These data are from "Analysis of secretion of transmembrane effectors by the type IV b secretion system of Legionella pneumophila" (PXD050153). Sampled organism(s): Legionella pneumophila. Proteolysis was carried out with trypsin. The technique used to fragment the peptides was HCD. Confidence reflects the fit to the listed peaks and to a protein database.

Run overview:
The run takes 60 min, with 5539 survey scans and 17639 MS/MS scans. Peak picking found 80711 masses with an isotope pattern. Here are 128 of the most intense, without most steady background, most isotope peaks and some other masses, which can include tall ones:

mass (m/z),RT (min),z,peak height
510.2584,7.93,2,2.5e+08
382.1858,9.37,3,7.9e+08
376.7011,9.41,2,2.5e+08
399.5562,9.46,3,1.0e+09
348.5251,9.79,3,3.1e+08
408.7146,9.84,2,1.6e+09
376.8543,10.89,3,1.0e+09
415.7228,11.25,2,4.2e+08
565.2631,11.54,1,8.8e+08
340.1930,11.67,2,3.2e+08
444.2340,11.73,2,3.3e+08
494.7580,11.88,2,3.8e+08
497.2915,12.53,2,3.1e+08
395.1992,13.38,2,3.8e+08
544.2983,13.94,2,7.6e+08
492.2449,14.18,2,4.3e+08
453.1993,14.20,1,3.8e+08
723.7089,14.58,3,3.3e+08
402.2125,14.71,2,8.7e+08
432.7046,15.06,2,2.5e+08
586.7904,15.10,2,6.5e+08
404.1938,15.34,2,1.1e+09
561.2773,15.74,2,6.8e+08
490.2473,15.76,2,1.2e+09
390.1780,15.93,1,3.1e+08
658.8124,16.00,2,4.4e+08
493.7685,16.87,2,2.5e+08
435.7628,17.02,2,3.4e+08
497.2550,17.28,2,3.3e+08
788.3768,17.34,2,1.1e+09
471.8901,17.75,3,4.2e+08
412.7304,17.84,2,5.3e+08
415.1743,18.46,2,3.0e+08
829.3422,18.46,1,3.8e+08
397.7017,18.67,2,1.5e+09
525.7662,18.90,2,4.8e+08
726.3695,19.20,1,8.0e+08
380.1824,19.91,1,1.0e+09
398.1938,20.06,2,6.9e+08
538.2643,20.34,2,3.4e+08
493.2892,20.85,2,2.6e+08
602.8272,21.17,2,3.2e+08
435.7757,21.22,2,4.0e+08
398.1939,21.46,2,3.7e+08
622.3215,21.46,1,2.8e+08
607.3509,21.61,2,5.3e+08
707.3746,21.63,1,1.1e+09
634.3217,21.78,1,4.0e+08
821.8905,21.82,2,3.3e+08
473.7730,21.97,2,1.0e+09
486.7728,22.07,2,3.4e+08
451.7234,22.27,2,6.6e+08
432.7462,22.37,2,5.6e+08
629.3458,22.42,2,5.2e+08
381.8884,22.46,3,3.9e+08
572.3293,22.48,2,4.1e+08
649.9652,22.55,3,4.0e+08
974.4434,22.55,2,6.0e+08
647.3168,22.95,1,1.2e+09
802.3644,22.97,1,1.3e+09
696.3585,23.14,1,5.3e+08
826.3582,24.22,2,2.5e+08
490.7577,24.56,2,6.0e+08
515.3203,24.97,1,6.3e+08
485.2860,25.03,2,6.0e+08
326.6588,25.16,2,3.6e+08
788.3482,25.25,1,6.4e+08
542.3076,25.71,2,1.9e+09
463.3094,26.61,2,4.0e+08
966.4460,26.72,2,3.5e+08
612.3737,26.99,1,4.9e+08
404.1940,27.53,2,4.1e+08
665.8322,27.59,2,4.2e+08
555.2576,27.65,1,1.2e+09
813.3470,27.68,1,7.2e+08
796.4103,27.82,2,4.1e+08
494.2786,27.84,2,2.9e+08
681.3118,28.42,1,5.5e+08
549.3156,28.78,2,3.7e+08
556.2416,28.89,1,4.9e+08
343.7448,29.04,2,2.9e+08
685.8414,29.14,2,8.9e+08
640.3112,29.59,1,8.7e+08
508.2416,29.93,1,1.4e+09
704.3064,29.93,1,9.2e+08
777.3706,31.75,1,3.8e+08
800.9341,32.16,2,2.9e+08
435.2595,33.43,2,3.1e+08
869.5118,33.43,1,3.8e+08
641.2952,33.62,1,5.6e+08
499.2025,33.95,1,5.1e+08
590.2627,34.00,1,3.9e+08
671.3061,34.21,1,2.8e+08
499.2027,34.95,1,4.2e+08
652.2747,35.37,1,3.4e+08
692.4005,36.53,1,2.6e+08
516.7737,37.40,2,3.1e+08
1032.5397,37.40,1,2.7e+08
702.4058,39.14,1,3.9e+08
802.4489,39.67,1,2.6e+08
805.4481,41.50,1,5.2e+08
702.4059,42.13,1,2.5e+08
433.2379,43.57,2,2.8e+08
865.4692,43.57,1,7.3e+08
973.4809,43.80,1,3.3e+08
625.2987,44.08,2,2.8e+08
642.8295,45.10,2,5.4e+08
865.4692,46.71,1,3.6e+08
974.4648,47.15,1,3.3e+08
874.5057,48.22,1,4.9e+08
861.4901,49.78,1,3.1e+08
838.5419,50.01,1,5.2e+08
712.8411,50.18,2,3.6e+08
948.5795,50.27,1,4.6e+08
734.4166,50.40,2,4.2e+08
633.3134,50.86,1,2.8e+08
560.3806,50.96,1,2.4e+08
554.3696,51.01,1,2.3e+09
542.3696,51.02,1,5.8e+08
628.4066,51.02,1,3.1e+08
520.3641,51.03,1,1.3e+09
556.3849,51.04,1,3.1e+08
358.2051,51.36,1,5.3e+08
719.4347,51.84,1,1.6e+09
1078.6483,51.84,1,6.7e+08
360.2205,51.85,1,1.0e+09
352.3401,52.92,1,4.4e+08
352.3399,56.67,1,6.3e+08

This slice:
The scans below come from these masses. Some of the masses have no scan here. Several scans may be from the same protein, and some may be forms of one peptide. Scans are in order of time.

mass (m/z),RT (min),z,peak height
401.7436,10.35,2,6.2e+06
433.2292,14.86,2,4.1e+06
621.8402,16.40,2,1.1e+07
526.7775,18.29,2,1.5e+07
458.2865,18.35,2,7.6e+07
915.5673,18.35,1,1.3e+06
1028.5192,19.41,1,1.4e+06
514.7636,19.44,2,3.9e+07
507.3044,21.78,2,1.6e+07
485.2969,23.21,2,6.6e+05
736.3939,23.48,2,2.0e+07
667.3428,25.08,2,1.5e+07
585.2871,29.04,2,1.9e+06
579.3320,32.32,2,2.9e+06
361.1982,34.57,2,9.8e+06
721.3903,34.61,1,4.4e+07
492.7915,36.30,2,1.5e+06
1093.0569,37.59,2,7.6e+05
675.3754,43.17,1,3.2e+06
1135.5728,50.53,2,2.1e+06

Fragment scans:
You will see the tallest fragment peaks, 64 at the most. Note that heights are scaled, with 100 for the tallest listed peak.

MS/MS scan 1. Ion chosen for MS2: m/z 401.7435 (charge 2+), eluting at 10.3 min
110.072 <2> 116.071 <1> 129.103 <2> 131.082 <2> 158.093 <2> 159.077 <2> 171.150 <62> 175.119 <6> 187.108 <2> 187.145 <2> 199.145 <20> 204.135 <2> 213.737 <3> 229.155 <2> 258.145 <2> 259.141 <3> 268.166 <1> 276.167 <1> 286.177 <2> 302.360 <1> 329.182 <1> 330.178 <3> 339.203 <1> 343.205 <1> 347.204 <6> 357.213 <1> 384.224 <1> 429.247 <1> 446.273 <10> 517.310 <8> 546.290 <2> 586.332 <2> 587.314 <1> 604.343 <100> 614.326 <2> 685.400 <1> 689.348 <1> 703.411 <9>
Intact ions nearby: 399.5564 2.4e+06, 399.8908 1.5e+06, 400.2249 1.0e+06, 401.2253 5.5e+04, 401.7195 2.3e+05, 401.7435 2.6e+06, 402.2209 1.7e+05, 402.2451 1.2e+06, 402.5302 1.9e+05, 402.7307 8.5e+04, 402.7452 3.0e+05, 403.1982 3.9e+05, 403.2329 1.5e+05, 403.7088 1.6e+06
Fragment annotation:
175.119: y1
276.167: y2
347.204: y3
446.273: y4
517.310: y5
604.343: y6
703.411: y7
199.145: b2
286.177: b3
357.213: b4
158.093: y1-NH3
259.141: y2-NH3
330.178: y3-NH3
429.247: y4-NH3
586.332: y6-H2O
587.314: y6-NH3
685.400: y7-H2O
343.205: y7-H2O++
268.166: b3-H2O
339.203: b4-H2O
171.150: a2
131.082: int SA-CO
159.077: int SA
187.108: int VS
258.145: int VSA
329.182: int SAVA
Suggested sequence: VVSAVATR [99%]

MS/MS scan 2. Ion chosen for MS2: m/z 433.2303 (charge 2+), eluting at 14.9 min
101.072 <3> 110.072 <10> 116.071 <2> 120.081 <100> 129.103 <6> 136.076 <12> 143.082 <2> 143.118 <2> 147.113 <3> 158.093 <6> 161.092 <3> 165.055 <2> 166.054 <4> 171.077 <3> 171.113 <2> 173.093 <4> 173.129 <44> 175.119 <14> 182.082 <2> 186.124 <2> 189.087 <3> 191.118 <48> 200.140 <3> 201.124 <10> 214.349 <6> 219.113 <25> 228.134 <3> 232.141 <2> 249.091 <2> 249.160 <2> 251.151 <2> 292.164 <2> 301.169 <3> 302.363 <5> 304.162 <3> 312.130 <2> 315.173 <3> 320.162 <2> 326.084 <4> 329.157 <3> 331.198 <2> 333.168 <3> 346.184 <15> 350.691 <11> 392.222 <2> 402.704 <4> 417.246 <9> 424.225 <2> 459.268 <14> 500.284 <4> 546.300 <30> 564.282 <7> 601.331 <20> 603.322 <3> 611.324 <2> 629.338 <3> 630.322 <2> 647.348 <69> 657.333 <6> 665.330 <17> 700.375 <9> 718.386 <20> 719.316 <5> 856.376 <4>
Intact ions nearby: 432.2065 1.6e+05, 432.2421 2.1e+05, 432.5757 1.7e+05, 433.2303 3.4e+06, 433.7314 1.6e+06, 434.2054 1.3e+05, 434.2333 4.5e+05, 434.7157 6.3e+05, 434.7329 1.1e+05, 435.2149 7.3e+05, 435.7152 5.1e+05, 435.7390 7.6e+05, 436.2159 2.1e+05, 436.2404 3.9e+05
Fragment annotation:
175.119: y1
232.141: y2
346.184: y3
459.268: y4
546.300: y5
647.348: y6
718.386: y7
219.113: b2
320.162: b3
158.093: y1-NH3
329.157: y3-NH3
629.338: y6-H2O
630.322: y6-NH3
315.173: y6-H2O++
700.375: y7-H2O
350.691: y7-H2O++
191.118: a2
292.164: a3
424.225: prec-H2O++
161.092: int TS-CO
171.077: int TS-H2O
173.093: int AT
173.129: int SI-CO
189.087: int TS
200.140: int IN-CO
201.124: int SI
228.134: int IN
120.081: immonium F
Suggested sequence: FATSINGR [99%]

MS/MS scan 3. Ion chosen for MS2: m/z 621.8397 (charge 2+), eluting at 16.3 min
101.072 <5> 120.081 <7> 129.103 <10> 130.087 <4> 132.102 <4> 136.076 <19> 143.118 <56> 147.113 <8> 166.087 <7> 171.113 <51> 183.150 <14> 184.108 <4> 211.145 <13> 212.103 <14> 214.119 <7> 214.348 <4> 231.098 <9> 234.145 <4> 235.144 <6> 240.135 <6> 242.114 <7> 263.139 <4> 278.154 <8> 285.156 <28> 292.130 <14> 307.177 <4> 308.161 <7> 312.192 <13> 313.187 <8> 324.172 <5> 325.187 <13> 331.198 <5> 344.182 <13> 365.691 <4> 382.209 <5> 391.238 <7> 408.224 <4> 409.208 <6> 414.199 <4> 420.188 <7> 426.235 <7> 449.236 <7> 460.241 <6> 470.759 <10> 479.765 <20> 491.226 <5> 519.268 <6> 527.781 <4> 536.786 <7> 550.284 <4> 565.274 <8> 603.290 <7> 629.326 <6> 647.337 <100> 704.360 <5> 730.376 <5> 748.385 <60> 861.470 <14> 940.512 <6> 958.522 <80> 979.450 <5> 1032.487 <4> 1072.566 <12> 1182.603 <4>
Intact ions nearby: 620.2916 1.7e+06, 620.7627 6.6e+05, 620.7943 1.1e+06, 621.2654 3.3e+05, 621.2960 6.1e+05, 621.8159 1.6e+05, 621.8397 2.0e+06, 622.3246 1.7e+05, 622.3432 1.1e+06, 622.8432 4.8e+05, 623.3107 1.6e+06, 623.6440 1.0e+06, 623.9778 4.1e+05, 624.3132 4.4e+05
Fragment annotation:
147.113: y1
234.145: y2
449.236: y4
550.284: y5
647.337: y6
324.172: y6++
748.385: y7
861.470: y8
958.522: y9
479.765: y9++
1072.566: y10
536.786: y10++
171.113: b2
285.156: b3
382.209: b4
129.103: y1-H2O
130.087: y1-NH3
629.326: y6-H2O
730.376: y7-H2O
365.691: y7-H2O++
940.512: y9-H2O
470.759: y9-H2O++
527.781: y10-H2O++
143.118: a2
183.150: int PL-CO
184.108: int NP-CO
211.145: int PL
212.103: int NP
214.119: int VN
312.192: int PLT
325.187: int NPL
414.199: int PTSQ
426.235: int NPLT
101.072: immonium Q
Suggested sequence: AVNPLTPTSQSK [99%]

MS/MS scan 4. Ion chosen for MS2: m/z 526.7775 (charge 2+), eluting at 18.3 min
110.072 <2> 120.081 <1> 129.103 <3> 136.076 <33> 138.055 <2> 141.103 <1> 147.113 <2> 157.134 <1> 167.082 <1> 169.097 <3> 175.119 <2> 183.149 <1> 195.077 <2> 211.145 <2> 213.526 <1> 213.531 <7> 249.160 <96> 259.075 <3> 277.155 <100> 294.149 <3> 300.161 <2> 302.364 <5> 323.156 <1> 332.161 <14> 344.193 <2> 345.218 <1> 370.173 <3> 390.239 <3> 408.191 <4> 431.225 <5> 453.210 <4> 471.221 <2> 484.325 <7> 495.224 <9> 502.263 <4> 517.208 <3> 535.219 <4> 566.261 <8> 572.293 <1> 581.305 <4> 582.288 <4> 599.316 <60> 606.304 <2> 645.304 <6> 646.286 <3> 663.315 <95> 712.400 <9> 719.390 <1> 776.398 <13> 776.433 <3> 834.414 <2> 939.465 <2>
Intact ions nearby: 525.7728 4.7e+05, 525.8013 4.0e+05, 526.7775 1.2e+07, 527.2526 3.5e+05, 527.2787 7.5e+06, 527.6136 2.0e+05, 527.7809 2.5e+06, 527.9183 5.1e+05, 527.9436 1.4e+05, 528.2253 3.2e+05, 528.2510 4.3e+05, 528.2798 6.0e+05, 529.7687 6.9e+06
Fragment annotation:
147.113: y1
294.149: y2
408.191: y3
495.224: y4
566.261: y5
663.315: y6
332.161: y6++
776.398: y7
939.465: y8
277.155: b2
390.239: b3
129.103: y1-H2O
344.193: y3-CH4SO
431.225: y4-CH4SO
502.263: y5-CH4SO
599.316: y6-CH4SO
645.304: y6-H2O
646.286: y6-NH3
300.161: y6-CH4SO++
323.156: y6-H2O++
712.400: y7-CH4SO
249.160: a2
141.103: int PA-CO
169.097: int PA
183.149: int IP-CO
211.145: int IP
370.173: int PASN
517.208: int PASNM(ox)
136.076: immonium Y
Suggested sequence: LYIPASNM(ox)K [99%]

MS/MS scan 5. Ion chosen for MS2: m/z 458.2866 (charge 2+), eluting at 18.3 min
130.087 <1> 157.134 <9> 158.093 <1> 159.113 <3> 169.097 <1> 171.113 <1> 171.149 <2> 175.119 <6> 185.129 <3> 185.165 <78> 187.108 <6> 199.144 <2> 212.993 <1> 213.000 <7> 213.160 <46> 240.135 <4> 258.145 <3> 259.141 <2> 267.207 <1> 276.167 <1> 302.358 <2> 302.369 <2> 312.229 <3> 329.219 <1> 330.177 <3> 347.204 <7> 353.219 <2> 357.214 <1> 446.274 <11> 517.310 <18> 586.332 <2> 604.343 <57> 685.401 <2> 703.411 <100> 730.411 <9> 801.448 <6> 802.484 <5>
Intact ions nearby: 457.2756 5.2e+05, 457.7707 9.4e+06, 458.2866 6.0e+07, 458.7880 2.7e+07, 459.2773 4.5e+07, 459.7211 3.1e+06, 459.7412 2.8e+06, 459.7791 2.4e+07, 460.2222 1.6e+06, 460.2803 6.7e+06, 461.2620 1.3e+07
Compared with scan 1, this peptide measures about 113.09 Da heavier. Shared peaks include that scan's y1, y2, y3, y4, y5, y6 and y7. Shifted by that mass: that scan's b2 to 312.229 (b3 here).
Fragment annotation:
175.119: y1
276.167: y2
347.204: y3
446.274: y4
517.310: y5
604.343: y6
703.411: y7
802.484: y8
213.160: b2
312.229: b3
158.093: y1-NH3
259.141: y2-NH3
330.177: y3-NH3
586.332: y6-H2O
685.401: y7-H2O
185.165: a2
159.113: int VS-CO
169.097: int VS-H2O
171.113: int AV
171.149: int VV-CO
187.108: int VS
199.144: int VV
240.135: int VSA-H2O
258.145: int VSA
357.214: int VVSA
Suggested sequence: LVVSAVATR [99%]

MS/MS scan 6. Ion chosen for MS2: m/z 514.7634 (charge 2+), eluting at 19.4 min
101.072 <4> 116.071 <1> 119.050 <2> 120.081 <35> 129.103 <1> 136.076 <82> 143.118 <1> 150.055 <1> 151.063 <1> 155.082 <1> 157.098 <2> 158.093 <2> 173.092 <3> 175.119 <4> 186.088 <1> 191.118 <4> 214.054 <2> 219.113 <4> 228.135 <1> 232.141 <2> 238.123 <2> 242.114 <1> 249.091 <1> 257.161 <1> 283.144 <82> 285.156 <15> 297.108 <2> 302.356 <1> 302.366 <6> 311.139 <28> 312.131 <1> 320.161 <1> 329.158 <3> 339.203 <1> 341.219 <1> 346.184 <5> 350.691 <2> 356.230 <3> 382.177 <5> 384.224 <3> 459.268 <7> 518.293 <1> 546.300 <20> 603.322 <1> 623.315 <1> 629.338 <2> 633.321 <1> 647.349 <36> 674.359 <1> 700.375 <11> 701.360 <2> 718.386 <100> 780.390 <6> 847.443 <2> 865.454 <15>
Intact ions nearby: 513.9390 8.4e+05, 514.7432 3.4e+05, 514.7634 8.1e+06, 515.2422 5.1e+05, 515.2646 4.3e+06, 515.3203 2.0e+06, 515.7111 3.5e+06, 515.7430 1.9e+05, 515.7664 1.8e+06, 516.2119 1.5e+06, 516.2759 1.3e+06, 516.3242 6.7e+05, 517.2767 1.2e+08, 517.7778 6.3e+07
Against scan 2, this peptide measures about 163.07 Da heavier. Shared peaks include that scan's y1, y2, y3, y4, y5, y6 and y7. Moved by the same mass: scan 2's b2 to 382.177 (b3 here).
Fragment annotation:
175.119: y1
232.141: y2
346.184: y3
459.268: y4
546.300: y5
647.349: y6
718.386: y7
865.454: y8
311.139: b2
382.177: b3
158.093: y1-NH3
329.158: y3-NH3
629.338: y6-H2O
700.375: y7-H2O
701.360: y7-NH3
350.691: y7-H2O++
847.443: y8-H2O
283.144: a2
155.082: int AT-H2O
173.092: int AT
191.118: int FA-CO
219.113: int FA
228.135: int IN
285.156: int ING
320.161: int FAT
120.081: immonium F
136.076: immonium Y
Suggested sequence: YFATSINGR [99%]

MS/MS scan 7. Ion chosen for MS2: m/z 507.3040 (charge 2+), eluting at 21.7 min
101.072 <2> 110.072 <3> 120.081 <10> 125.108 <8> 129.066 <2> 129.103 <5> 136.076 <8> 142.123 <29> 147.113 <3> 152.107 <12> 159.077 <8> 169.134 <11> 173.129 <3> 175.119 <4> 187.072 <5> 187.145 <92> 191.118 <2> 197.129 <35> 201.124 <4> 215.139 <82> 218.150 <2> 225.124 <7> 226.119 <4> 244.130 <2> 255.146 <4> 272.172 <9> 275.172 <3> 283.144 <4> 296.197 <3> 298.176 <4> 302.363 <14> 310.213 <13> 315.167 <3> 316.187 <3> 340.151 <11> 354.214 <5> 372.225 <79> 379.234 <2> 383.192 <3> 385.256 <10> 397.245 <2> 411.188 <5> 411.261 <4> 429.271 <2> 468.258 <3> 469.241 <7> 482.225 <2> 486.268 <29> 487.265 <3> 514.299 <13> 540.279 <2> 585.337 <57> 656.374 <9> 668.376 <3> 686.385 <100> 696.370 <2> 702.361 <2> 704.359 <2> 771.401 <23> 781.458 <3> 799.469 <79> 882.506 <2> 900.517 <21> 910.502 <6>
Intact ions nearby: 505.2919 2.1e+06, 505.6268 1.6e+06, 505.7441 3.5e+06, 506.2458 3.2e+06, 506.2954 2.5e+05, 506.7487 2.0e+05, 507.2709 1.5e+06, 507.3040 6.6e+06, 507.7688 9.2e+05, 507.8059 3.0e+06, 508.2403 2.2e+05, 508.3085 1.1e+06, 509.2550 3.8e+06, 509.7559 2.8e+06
Fragment annotation:
147.113: y1
218.150: y2
275.172: y3
372.225: y4
486.268: y5
585.337: y6
686.385: y7
799.469: y8
900.517: y9
215.139: b2
429.271: b4
129.103: y1-H2O
201.124: y2-NH3
354.214: y4-H2O
469.241: y5-NH3
668.376: y7-H2O
781.458: y8-H2O
882.506: y9-H2O
197.129: b2-H2O
310.213: b3-H2O
411.261: b4-H2O
187.145: a2
101.072: int GA-CO
129.066: int GA
226.119: int PGA
298.176: int TIT-H2O
315.167: int TVN
316.187: int TIT
Suggested sequence: LTITVNPGAK [99%]

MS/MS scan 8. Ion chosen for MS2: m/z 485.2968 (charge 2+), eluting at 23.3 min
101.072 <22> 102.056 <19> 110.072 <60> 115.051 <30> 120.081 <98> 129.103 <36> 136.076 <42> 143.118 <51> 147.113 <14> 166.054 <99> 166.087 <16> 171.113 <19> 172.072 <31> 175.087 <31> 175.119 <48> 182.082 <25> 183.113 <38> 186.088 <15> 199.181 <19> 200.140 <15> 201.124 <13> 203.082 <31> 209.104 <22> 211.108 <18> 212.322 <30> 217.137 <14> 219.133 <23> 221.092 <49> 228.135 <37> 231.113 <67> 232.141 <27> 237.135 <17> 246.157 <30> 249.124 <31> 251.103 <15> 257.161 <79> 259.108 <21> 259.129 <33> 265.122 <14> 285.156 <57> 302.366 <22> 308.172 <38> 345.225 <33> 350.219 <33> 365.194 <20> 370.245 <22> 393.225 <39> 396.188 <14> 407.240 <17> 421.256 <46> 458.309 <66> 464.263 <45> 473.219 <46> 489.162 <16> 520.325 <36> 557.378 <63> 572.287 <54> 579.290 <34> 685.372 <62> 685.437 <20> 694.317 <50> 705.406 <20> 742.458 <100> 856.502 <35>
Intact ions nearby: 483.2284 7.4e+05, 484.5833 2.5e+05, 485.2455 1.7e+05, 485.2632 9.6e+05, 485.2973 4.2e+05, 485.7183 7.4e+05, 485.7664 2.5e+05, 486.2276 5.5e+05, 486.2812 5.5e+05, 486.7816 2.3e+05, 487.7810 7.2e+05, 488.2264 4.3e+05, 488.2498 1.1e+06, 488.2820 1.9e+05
Fragment annotation:
175.119: y1
232.141: y2
345.225: y3
458.309: y4
557.378: y5
685.437: y6
742.458: y7
856.502: y8
228.135: b2
285.156: b3
211.108: b2-NH3
396.188: b4-NH3
200.140: a2
257.161: a3
101.072: immonium Q
Suggested sequence: LNGQVLLGR [99%]

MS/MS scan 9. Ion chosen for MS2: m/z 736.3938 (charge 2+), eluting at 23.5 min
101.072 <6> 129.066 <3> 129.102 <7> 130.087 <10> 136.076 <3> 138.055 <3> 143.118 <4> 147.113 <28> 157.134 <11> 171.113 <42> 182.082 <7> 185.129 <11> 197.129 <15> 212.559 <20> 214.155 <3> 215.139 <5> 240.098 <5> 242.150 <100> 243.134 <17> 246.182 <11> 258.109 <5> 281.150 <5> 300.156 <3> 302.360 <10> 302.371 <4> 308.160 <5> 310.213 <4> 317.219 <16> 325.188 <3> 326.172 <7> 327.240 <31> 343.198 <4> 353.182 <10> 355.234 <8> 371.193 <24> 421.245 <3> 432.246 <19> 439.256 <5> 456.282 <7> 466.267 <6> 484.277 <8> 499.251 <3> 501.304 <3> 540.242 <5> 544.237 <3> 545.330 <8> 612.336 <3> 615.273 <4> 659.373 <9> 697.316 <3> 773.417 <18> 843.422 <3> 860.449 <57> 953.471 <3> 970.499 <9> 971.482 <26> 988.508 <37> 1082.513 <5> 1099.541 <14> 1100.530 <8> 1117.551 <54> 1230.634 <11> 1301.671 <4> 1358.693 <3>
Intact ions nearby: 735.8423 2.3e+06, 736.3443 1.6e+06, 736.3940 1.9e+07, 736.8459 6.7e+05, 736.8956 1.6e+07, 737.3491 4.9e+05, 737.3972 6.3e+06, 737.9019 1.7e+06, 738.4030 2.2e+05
Fragment annotation:
147.113: y1
246.182: y2
317.219: y3
432.246: y4
545.330: y5
659.373: y6
773.417: y7
860.449: y8
988.508: y9
1117.551: y10
1230.634: y11
1301.671: y12
1358.693: y13
171.113: b2
242.150: b3
355.234: b4
484.277: b5
612.336: b6
129.102: y1-H2O
130.087: y1-NH3
843.422: y8-NH3
970.499: y9-H2O
971.482: y9-NH3
1099.541: y10-H2O
1100.530: y10-NH3
466.267: b5-H2O
143.118: a2
214.155: a3
327.240: a4
456.282: a5
129.066: int GA
157.134: int AL-CO
185.129: int AL
215.139: int LE-CO
240.098: int EQ-H2O
243.134: int LE
258.109: int EQ
300.156: int LDA
353.182: int LEQ-H2O
371.193: int LEQ
101.072: immonium Q
Suggested sequence: LGALEQSNNLDAVK [99%]

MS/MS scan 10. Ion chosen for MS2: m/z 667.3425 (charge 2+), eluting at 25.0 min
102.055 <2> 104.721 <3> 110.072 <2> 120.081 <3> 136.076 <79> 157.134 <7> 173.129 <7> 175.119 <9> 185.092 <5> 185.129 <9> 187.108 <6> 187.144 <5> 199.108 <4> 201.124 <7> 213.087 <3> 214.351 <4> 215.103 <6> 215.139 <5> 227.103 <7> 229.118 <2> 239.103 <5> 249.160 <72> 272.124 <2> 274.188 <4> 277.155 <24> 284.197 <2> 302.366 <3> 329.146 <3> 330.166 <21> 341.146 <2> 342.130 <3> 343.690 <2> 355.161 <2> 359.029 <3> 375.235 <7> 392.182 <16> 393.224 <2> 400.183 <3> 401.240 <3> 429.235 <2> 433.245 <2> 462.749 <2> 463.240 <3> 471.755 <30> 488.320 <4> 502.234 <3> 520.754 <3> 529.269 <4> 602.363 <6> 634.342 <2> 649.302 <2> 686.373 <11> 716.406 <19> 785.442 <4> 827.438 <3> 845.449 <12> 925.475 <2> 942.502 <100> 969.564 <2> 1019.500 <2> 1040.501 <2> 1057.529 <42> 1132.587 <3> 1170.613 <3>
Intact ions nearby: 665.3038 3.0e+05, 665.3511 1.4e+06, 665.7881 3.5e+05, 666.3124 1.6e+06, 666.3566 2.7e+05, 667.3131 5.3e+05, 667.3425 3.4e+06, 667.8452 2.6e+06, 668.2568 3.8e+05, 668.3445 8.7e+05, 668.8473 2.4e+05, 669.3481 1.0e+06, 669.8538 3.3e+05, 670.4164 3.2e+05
Fragment annotation:
175.119: y1
274.188: y2
375.235: y3
488.320: y4
602.363: y5
716.406: y6
845.449: y7
942.502: y8
471.755: y8++
1057.529: y9
529.269: y9++
1170.613: y10
277.155: b2
392.182: b3
827.438: y7-H2O
925.475: y8-NH3
462.749: y8-H2O++
463.240: y8-NH3++
1040.501: y9-NH3
520.754: y9-NH3++
249.160: a2
173.129: int TV-CO
185.092: int DP-CO
187.144: int LT-CO
199.108: int PE-CO
201.124: int TV
213.087: int DP
215.139: int LT
227.103: int PE
229.118: int LD
341.146: int PEN
342.130: int DPE
102.055: immonium E
136.076: immonium Y
Suggested sequence: YLDPENNLTVR [99%]

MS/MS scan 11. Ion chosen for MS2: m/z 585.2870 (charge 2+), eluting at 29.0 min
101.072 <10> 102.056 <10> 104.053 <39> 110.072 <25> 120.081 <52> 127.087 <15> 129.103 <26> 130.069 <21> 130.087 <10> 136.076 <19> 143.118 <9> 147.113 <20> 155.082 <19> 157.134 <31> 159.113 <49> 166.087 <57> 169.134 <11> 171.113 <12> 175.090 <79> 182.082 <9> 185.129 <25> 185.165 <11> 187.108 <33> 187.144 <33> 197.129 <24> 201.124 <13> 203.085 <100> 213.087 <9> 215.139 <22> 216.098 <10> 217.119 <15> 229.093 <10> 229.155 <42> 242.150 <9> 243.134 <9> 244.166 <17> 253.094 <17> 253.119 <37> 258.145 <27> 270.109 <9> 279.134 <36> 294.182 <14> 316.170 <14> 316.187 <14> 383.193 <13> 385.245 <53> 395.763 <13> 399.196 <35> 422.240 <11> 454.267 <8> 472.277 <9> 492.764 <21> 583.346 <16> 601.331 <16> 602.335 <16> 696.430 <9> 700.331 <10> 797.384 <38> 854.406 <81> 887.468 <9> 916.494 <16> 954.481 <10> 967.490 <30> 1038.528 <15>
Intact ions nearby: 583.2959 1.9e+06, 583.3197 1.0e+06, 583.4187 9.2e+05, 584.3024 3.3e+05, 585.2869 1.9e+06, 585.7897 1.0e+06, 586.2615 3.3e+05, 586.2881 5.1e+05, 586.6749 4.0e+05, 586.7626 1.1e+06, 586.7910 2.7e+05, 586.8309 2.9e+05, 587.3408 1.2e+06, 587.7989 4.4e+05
Fragment annotation:
147.113: y1
294.182: y2
422.240: y3
700.331: y5
797.384: y6
399.196: y6++
854.406: y7
967.490: y8
1038.528: y9
203.085: b2
316.170: b3
129.103: y1-H2O
130.087: y1-NH3
175.090: a2
242.150: int ALG
270.109: int GPD
383.193: int LGPD
101.072: immonium Q
104.053: immonium M
120.081: immonium F
136.076: immonium Y
Suggested sequence: MALGPDYQFK [99%]

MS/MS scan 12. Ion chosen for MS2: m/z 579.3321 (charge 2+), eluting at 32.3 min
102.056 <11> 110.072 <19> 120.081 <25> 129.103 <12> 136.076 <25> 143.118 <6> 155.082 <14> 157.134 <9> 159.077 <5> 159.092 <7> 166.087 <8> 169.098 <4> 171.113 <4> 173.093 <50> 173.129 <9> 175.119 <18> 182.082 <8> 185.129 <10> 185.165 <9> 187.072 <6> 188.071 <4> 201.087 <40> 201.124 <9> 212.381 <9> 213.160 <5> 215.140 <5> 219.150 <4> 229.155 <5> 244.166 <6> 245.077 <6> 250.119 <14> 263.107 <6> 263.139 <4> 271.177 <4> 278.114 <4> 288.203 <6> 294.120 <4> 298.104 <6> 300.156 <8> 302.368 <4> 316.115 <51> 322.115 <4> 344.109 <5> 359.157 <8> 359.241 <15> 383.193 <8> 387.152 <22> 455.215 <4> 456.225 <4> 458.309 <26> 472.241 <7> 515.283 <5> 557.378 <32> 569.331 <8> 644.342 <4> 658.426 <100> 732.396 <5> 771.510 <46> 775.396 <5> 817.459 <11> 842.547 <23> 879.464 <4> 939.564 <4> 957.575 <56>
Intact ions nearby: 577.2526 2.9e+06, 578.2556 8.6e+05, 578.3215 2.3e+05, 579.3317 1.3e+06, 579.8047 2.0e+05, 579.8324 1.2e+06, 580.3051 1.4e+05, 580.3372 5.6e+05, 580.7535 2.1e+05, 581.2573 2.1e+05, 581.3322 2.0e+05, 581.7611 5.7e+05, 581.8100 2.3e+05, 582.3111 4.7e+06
Fragment annotation:
175.119: y1
288.203: y2
359.241: y3
458.309: y4
557.378: y5
658.426: y6
771.510: y7
842.547: y8
957.575: y9
201.087: b2
316.115: b3
387.152: b4
271.177: y2-NH3
939.564: y9-H2O
298.104: b3-H2O
173.093: a2
359.157: a4
143.118: int VA-CO
157.134: int AL-CO
159.077: int DA-CO
171.113: int VA
173.129: int TV-CO
185.129: int AL
187.072: int DA
201.124: int TV
215.140: int LT
245.077: int ED
300.156: int DAL
102.056: immonium E
Suggested sequence: AEDALTVVALR [99%]

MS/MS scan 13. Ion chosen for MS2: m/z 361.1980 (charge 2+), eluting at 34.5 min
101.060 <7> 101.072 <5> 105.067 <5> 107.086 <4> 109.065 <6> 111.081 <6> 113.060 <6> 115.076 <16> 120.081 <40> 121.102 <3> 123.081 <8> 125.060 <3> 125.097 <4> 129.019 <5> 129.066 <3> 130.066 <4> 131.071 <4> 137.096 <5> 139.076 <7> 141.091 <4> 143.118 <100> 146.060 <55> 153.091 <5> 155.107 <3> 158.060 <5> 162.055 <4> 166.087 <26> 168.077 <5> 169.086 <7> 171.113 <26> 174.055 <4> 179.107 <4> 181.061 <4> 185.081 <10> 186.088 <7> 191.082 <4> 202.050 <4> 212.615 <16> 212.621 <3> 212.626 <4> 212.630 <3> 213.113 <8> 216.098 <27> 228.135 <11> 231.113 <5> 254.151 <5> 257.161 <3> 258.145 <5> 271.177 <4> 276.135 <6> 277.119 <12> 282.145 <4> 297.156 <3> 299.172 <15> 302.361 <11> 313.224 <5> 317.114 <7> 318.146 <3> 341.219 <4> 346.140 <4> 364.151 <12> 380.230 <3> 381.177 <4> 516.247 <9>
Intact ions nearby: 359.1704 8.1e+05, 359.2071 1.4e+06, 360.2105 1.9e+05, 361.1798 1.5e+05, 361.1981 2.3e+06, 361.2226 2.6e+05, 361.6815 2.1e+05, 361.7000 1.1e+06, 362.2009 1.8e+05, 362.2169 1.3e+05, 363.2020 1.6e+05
Fragment annotation:
166.087: y1
381.177: y3
171.113: b2
228.135: b3
341.219: b4
276.135: y2-H2O
277.119: y2-NH3
364.151: y3-NH3
143.118: a2
313.224: a4
258.145: int GIS
101.072: immonium Q
120.081: immonium F
Suggested sequence: GIGISQF [85%]

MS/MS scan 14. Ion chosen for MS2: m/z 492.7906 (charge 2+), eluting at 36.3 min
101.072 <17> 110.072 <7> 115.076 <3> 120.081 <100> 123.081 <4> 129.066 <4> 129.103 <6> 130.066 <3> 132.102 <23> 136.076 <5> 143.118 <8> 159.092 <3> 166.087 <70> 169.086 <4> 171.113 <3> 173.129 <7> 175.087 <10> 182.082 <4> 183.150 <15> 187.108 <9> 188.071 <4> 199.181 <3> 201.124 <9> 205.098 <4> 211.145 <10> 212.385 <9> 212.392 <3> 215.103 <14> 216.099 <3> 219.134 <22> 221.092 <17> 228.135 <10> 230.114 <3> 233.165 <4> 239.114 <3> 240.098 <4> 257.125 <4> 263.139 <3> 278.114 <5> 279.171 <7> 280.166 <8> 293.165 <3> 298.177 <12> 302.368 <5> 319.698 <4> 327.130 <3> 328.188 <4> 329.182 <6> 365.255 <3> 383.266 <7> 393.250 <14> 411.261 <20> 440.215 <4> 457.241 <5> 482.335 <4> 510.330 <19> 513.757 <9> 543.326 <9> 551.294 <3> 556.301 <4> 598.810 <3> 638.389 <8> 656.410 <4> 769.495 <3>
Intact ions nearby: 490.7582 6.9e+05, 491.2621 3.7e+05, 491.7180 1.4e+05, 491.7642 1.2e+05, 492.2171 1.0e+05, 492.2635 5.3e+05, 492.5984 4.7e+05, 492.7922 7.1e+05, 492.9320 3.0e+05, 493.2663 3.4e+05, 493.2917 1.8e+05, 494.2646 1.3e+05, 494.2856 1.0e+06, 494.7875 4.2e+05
Fragment annotation:
132.102: y1
219.134: y2
211.145: b2
298.177: b3
411.261: b4
510.330: b5
638.389: b6
201.124: y2-H2O
329.182: y3-H2O
457.241: y4-H2O
280.166: b3-H2O
393.250: b4-H2O
183.150: a2
383.266: a4
482.335: a5
101.072: immonium Q
Suggested sequence: PLSIVQQSL [99%]

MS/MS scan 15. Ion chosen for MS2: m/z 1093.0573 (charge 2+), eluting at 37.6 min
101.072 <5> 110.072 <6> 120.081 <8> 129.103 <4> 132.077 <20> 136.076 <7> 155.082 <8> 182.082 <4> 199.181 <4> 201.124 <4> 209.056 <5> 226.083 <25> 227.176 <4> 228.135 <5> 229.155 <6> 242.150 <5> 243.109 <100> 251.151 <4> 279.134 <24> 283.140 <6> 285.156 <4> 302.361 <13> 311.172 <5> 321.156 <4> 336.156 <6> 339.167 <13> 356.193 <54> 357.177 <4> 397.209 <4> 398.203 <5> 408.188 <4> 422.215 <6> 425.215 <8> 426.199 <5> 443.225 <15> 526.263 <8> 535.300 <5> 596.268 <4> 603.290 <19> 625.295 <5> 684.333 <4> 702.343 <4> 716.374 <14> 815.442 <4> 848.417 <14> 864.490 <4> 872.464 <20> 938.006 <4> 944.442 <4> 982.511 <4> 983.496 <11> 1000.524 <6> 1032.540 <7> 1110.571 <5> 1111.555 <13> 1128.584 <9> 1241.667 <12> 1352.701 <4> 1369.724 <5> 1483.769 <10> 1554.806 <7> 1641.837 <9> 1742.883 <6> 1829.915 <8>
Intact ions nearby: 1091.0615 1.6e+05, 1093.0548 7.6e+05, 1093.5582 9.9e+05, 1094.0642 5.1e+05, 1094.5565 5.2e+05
Fragment annotation:
182.082: y1
603.290: y5
716.374: y6
815.442: y7
872.464: y8
1000.524: y9
1128.584: y10
1241.667: y11
1369.724: y12
1483.769: y13
1554.806: y14
1641.837: y15
1742.883: y16
1829.915: y17
243.109: b2
356.193: b3
443.225: b4
702.343: b7
944.442: b9
983.496: y9-NH3
1111.555: y10-NH3
1352.701: y12-NH3
226.083: b2-NH3
339.167: b3-NH3
425.215: b4-H2O
426.199: b4-NH3
526.263: b5-H2O
684.333: b7-H2O
201.124: int LS
228.135: int NL
242.150: int QL
251.151: int LH
285.156: int QGV
422.215: int LHGN
101.072: immonium Q
110.072: immonium H
136.076: immonium Y
Suggested sequence: NQLSTSANQLQQGVLHGNLY [99%]

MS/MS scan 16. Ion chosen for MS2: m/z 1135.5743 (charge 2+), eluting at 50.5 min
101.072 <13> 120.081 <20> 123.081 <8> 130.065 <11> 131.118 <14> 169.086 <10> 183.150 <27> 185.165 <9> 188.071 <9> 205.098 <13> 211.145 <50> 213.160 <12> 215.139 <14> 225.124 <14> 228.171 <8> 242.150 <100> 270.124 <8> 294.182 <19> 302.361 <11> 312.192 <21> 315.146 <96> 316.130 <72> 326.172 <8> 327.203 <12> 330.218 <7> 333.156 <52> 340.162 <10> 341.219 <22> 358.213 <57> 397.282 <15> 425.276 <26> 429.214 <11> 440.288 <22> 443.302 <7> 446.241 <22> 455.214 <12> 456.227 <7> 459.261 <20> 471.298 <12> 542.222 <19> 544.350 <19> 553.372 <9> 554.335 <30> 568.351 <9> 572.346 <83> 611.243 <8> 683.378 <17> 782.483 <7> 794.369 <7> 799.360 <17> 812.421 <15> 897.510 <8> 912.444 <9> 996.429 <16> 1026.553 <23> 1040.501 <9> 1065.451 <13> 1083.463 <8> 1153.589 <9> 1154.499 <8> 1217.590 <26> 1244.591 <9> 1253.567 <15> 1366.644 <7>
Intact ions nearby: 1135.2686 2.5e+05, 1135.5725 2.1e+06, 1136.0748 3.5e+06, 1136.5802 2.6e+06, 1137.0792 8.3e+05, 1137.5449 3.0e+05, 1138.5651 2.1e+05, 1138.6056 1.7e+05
Fragment annotation:
205.098: y1
333.156: y2
446.241: y3
1244.591: y11
215.139: b2
312.192: b3
425.276: b4
572.346: b5
782.483: b7
897.510: b8
1026.553: b9
315.146: y2-H2O
316.130: y2-NH3
429.214: y3-NH3
294.182: b3-H2O
554.335: b5-H2O
397.282: a4
544.350: a5
326.172: int PLD
340.162: int PNQ
341.219: int VLQ
358.213: int PLF
455.214: int PLDE
459.261: int TPLF
471.298: int LFPL
542.222: int PNQSD
568.351: int PLFPL
683.378: int PLFPLD
101.072: immonium Q
120.081: immonium F
Suggested sequence: ITPLFPLDEPNQSDSAVLQW [99%]

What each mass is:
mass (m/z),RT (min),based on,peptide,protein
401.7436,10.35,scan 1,VVSAVATR,icmL
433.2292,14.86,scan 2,FATSINGR,icmL
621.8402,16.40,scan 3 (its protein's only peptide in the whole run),AVNPLTPTSQSK,YqaE/Pmp3 family membrane protein (A0AAN5PKW7) (rests on one peptide)
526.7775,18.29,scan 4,LYIPASNM(ox)K,dacB
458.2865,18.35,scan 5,LVVSAVATR,icmL
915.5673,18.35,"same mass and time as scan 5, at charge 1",LVVSAVATR,icmL
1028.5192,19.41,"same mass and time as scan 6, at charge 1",YFATSINGR,icmL
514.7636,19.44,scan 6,YFATSINGR,icmL
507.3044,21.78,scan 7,LTITVNPGAK,dacB
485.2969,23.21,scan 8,LNGQVLLGR,dacB
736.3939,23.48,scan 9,LGALEQSNNLDAVK,icmL
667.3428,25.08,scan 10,YLDPENNLTVR,dacB
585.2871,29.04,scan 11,MALGPDYQFK,dacB
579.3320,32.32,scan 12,AEDALTVVALR,icmL
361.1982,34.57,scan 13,GIGISQF,icmL
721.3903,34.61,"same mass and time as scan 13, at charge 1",GIGISQF,icmL
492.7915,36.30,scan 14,PLSIVQQSL,guaB
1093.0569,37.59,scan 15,NQLSTSANQLQQGVLHGNLY,dacB
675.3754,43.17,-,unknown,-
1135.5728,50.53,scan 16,ITPLFPLDEPNQSDSAVLQW,icmL

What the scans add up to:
- Scans 1, 2, 5, 6, 9, 12, 13 and 16: 8 peptides of IcmL protein (icmL, Q6QFU5). These scans cover residues 2-12, 53-81, 117-130, 134-142 and 196-202 of its 212 residues.
- Scans 4, 7, 8, 10, 11 and 15: 6 peptides of D-alanyl-D-alanine carboxypeptidase (dacB, A0A128MI71). These scans cover residues 61-69, 78-107, 179-188, 224-234 and 272-280 of its 597 residues.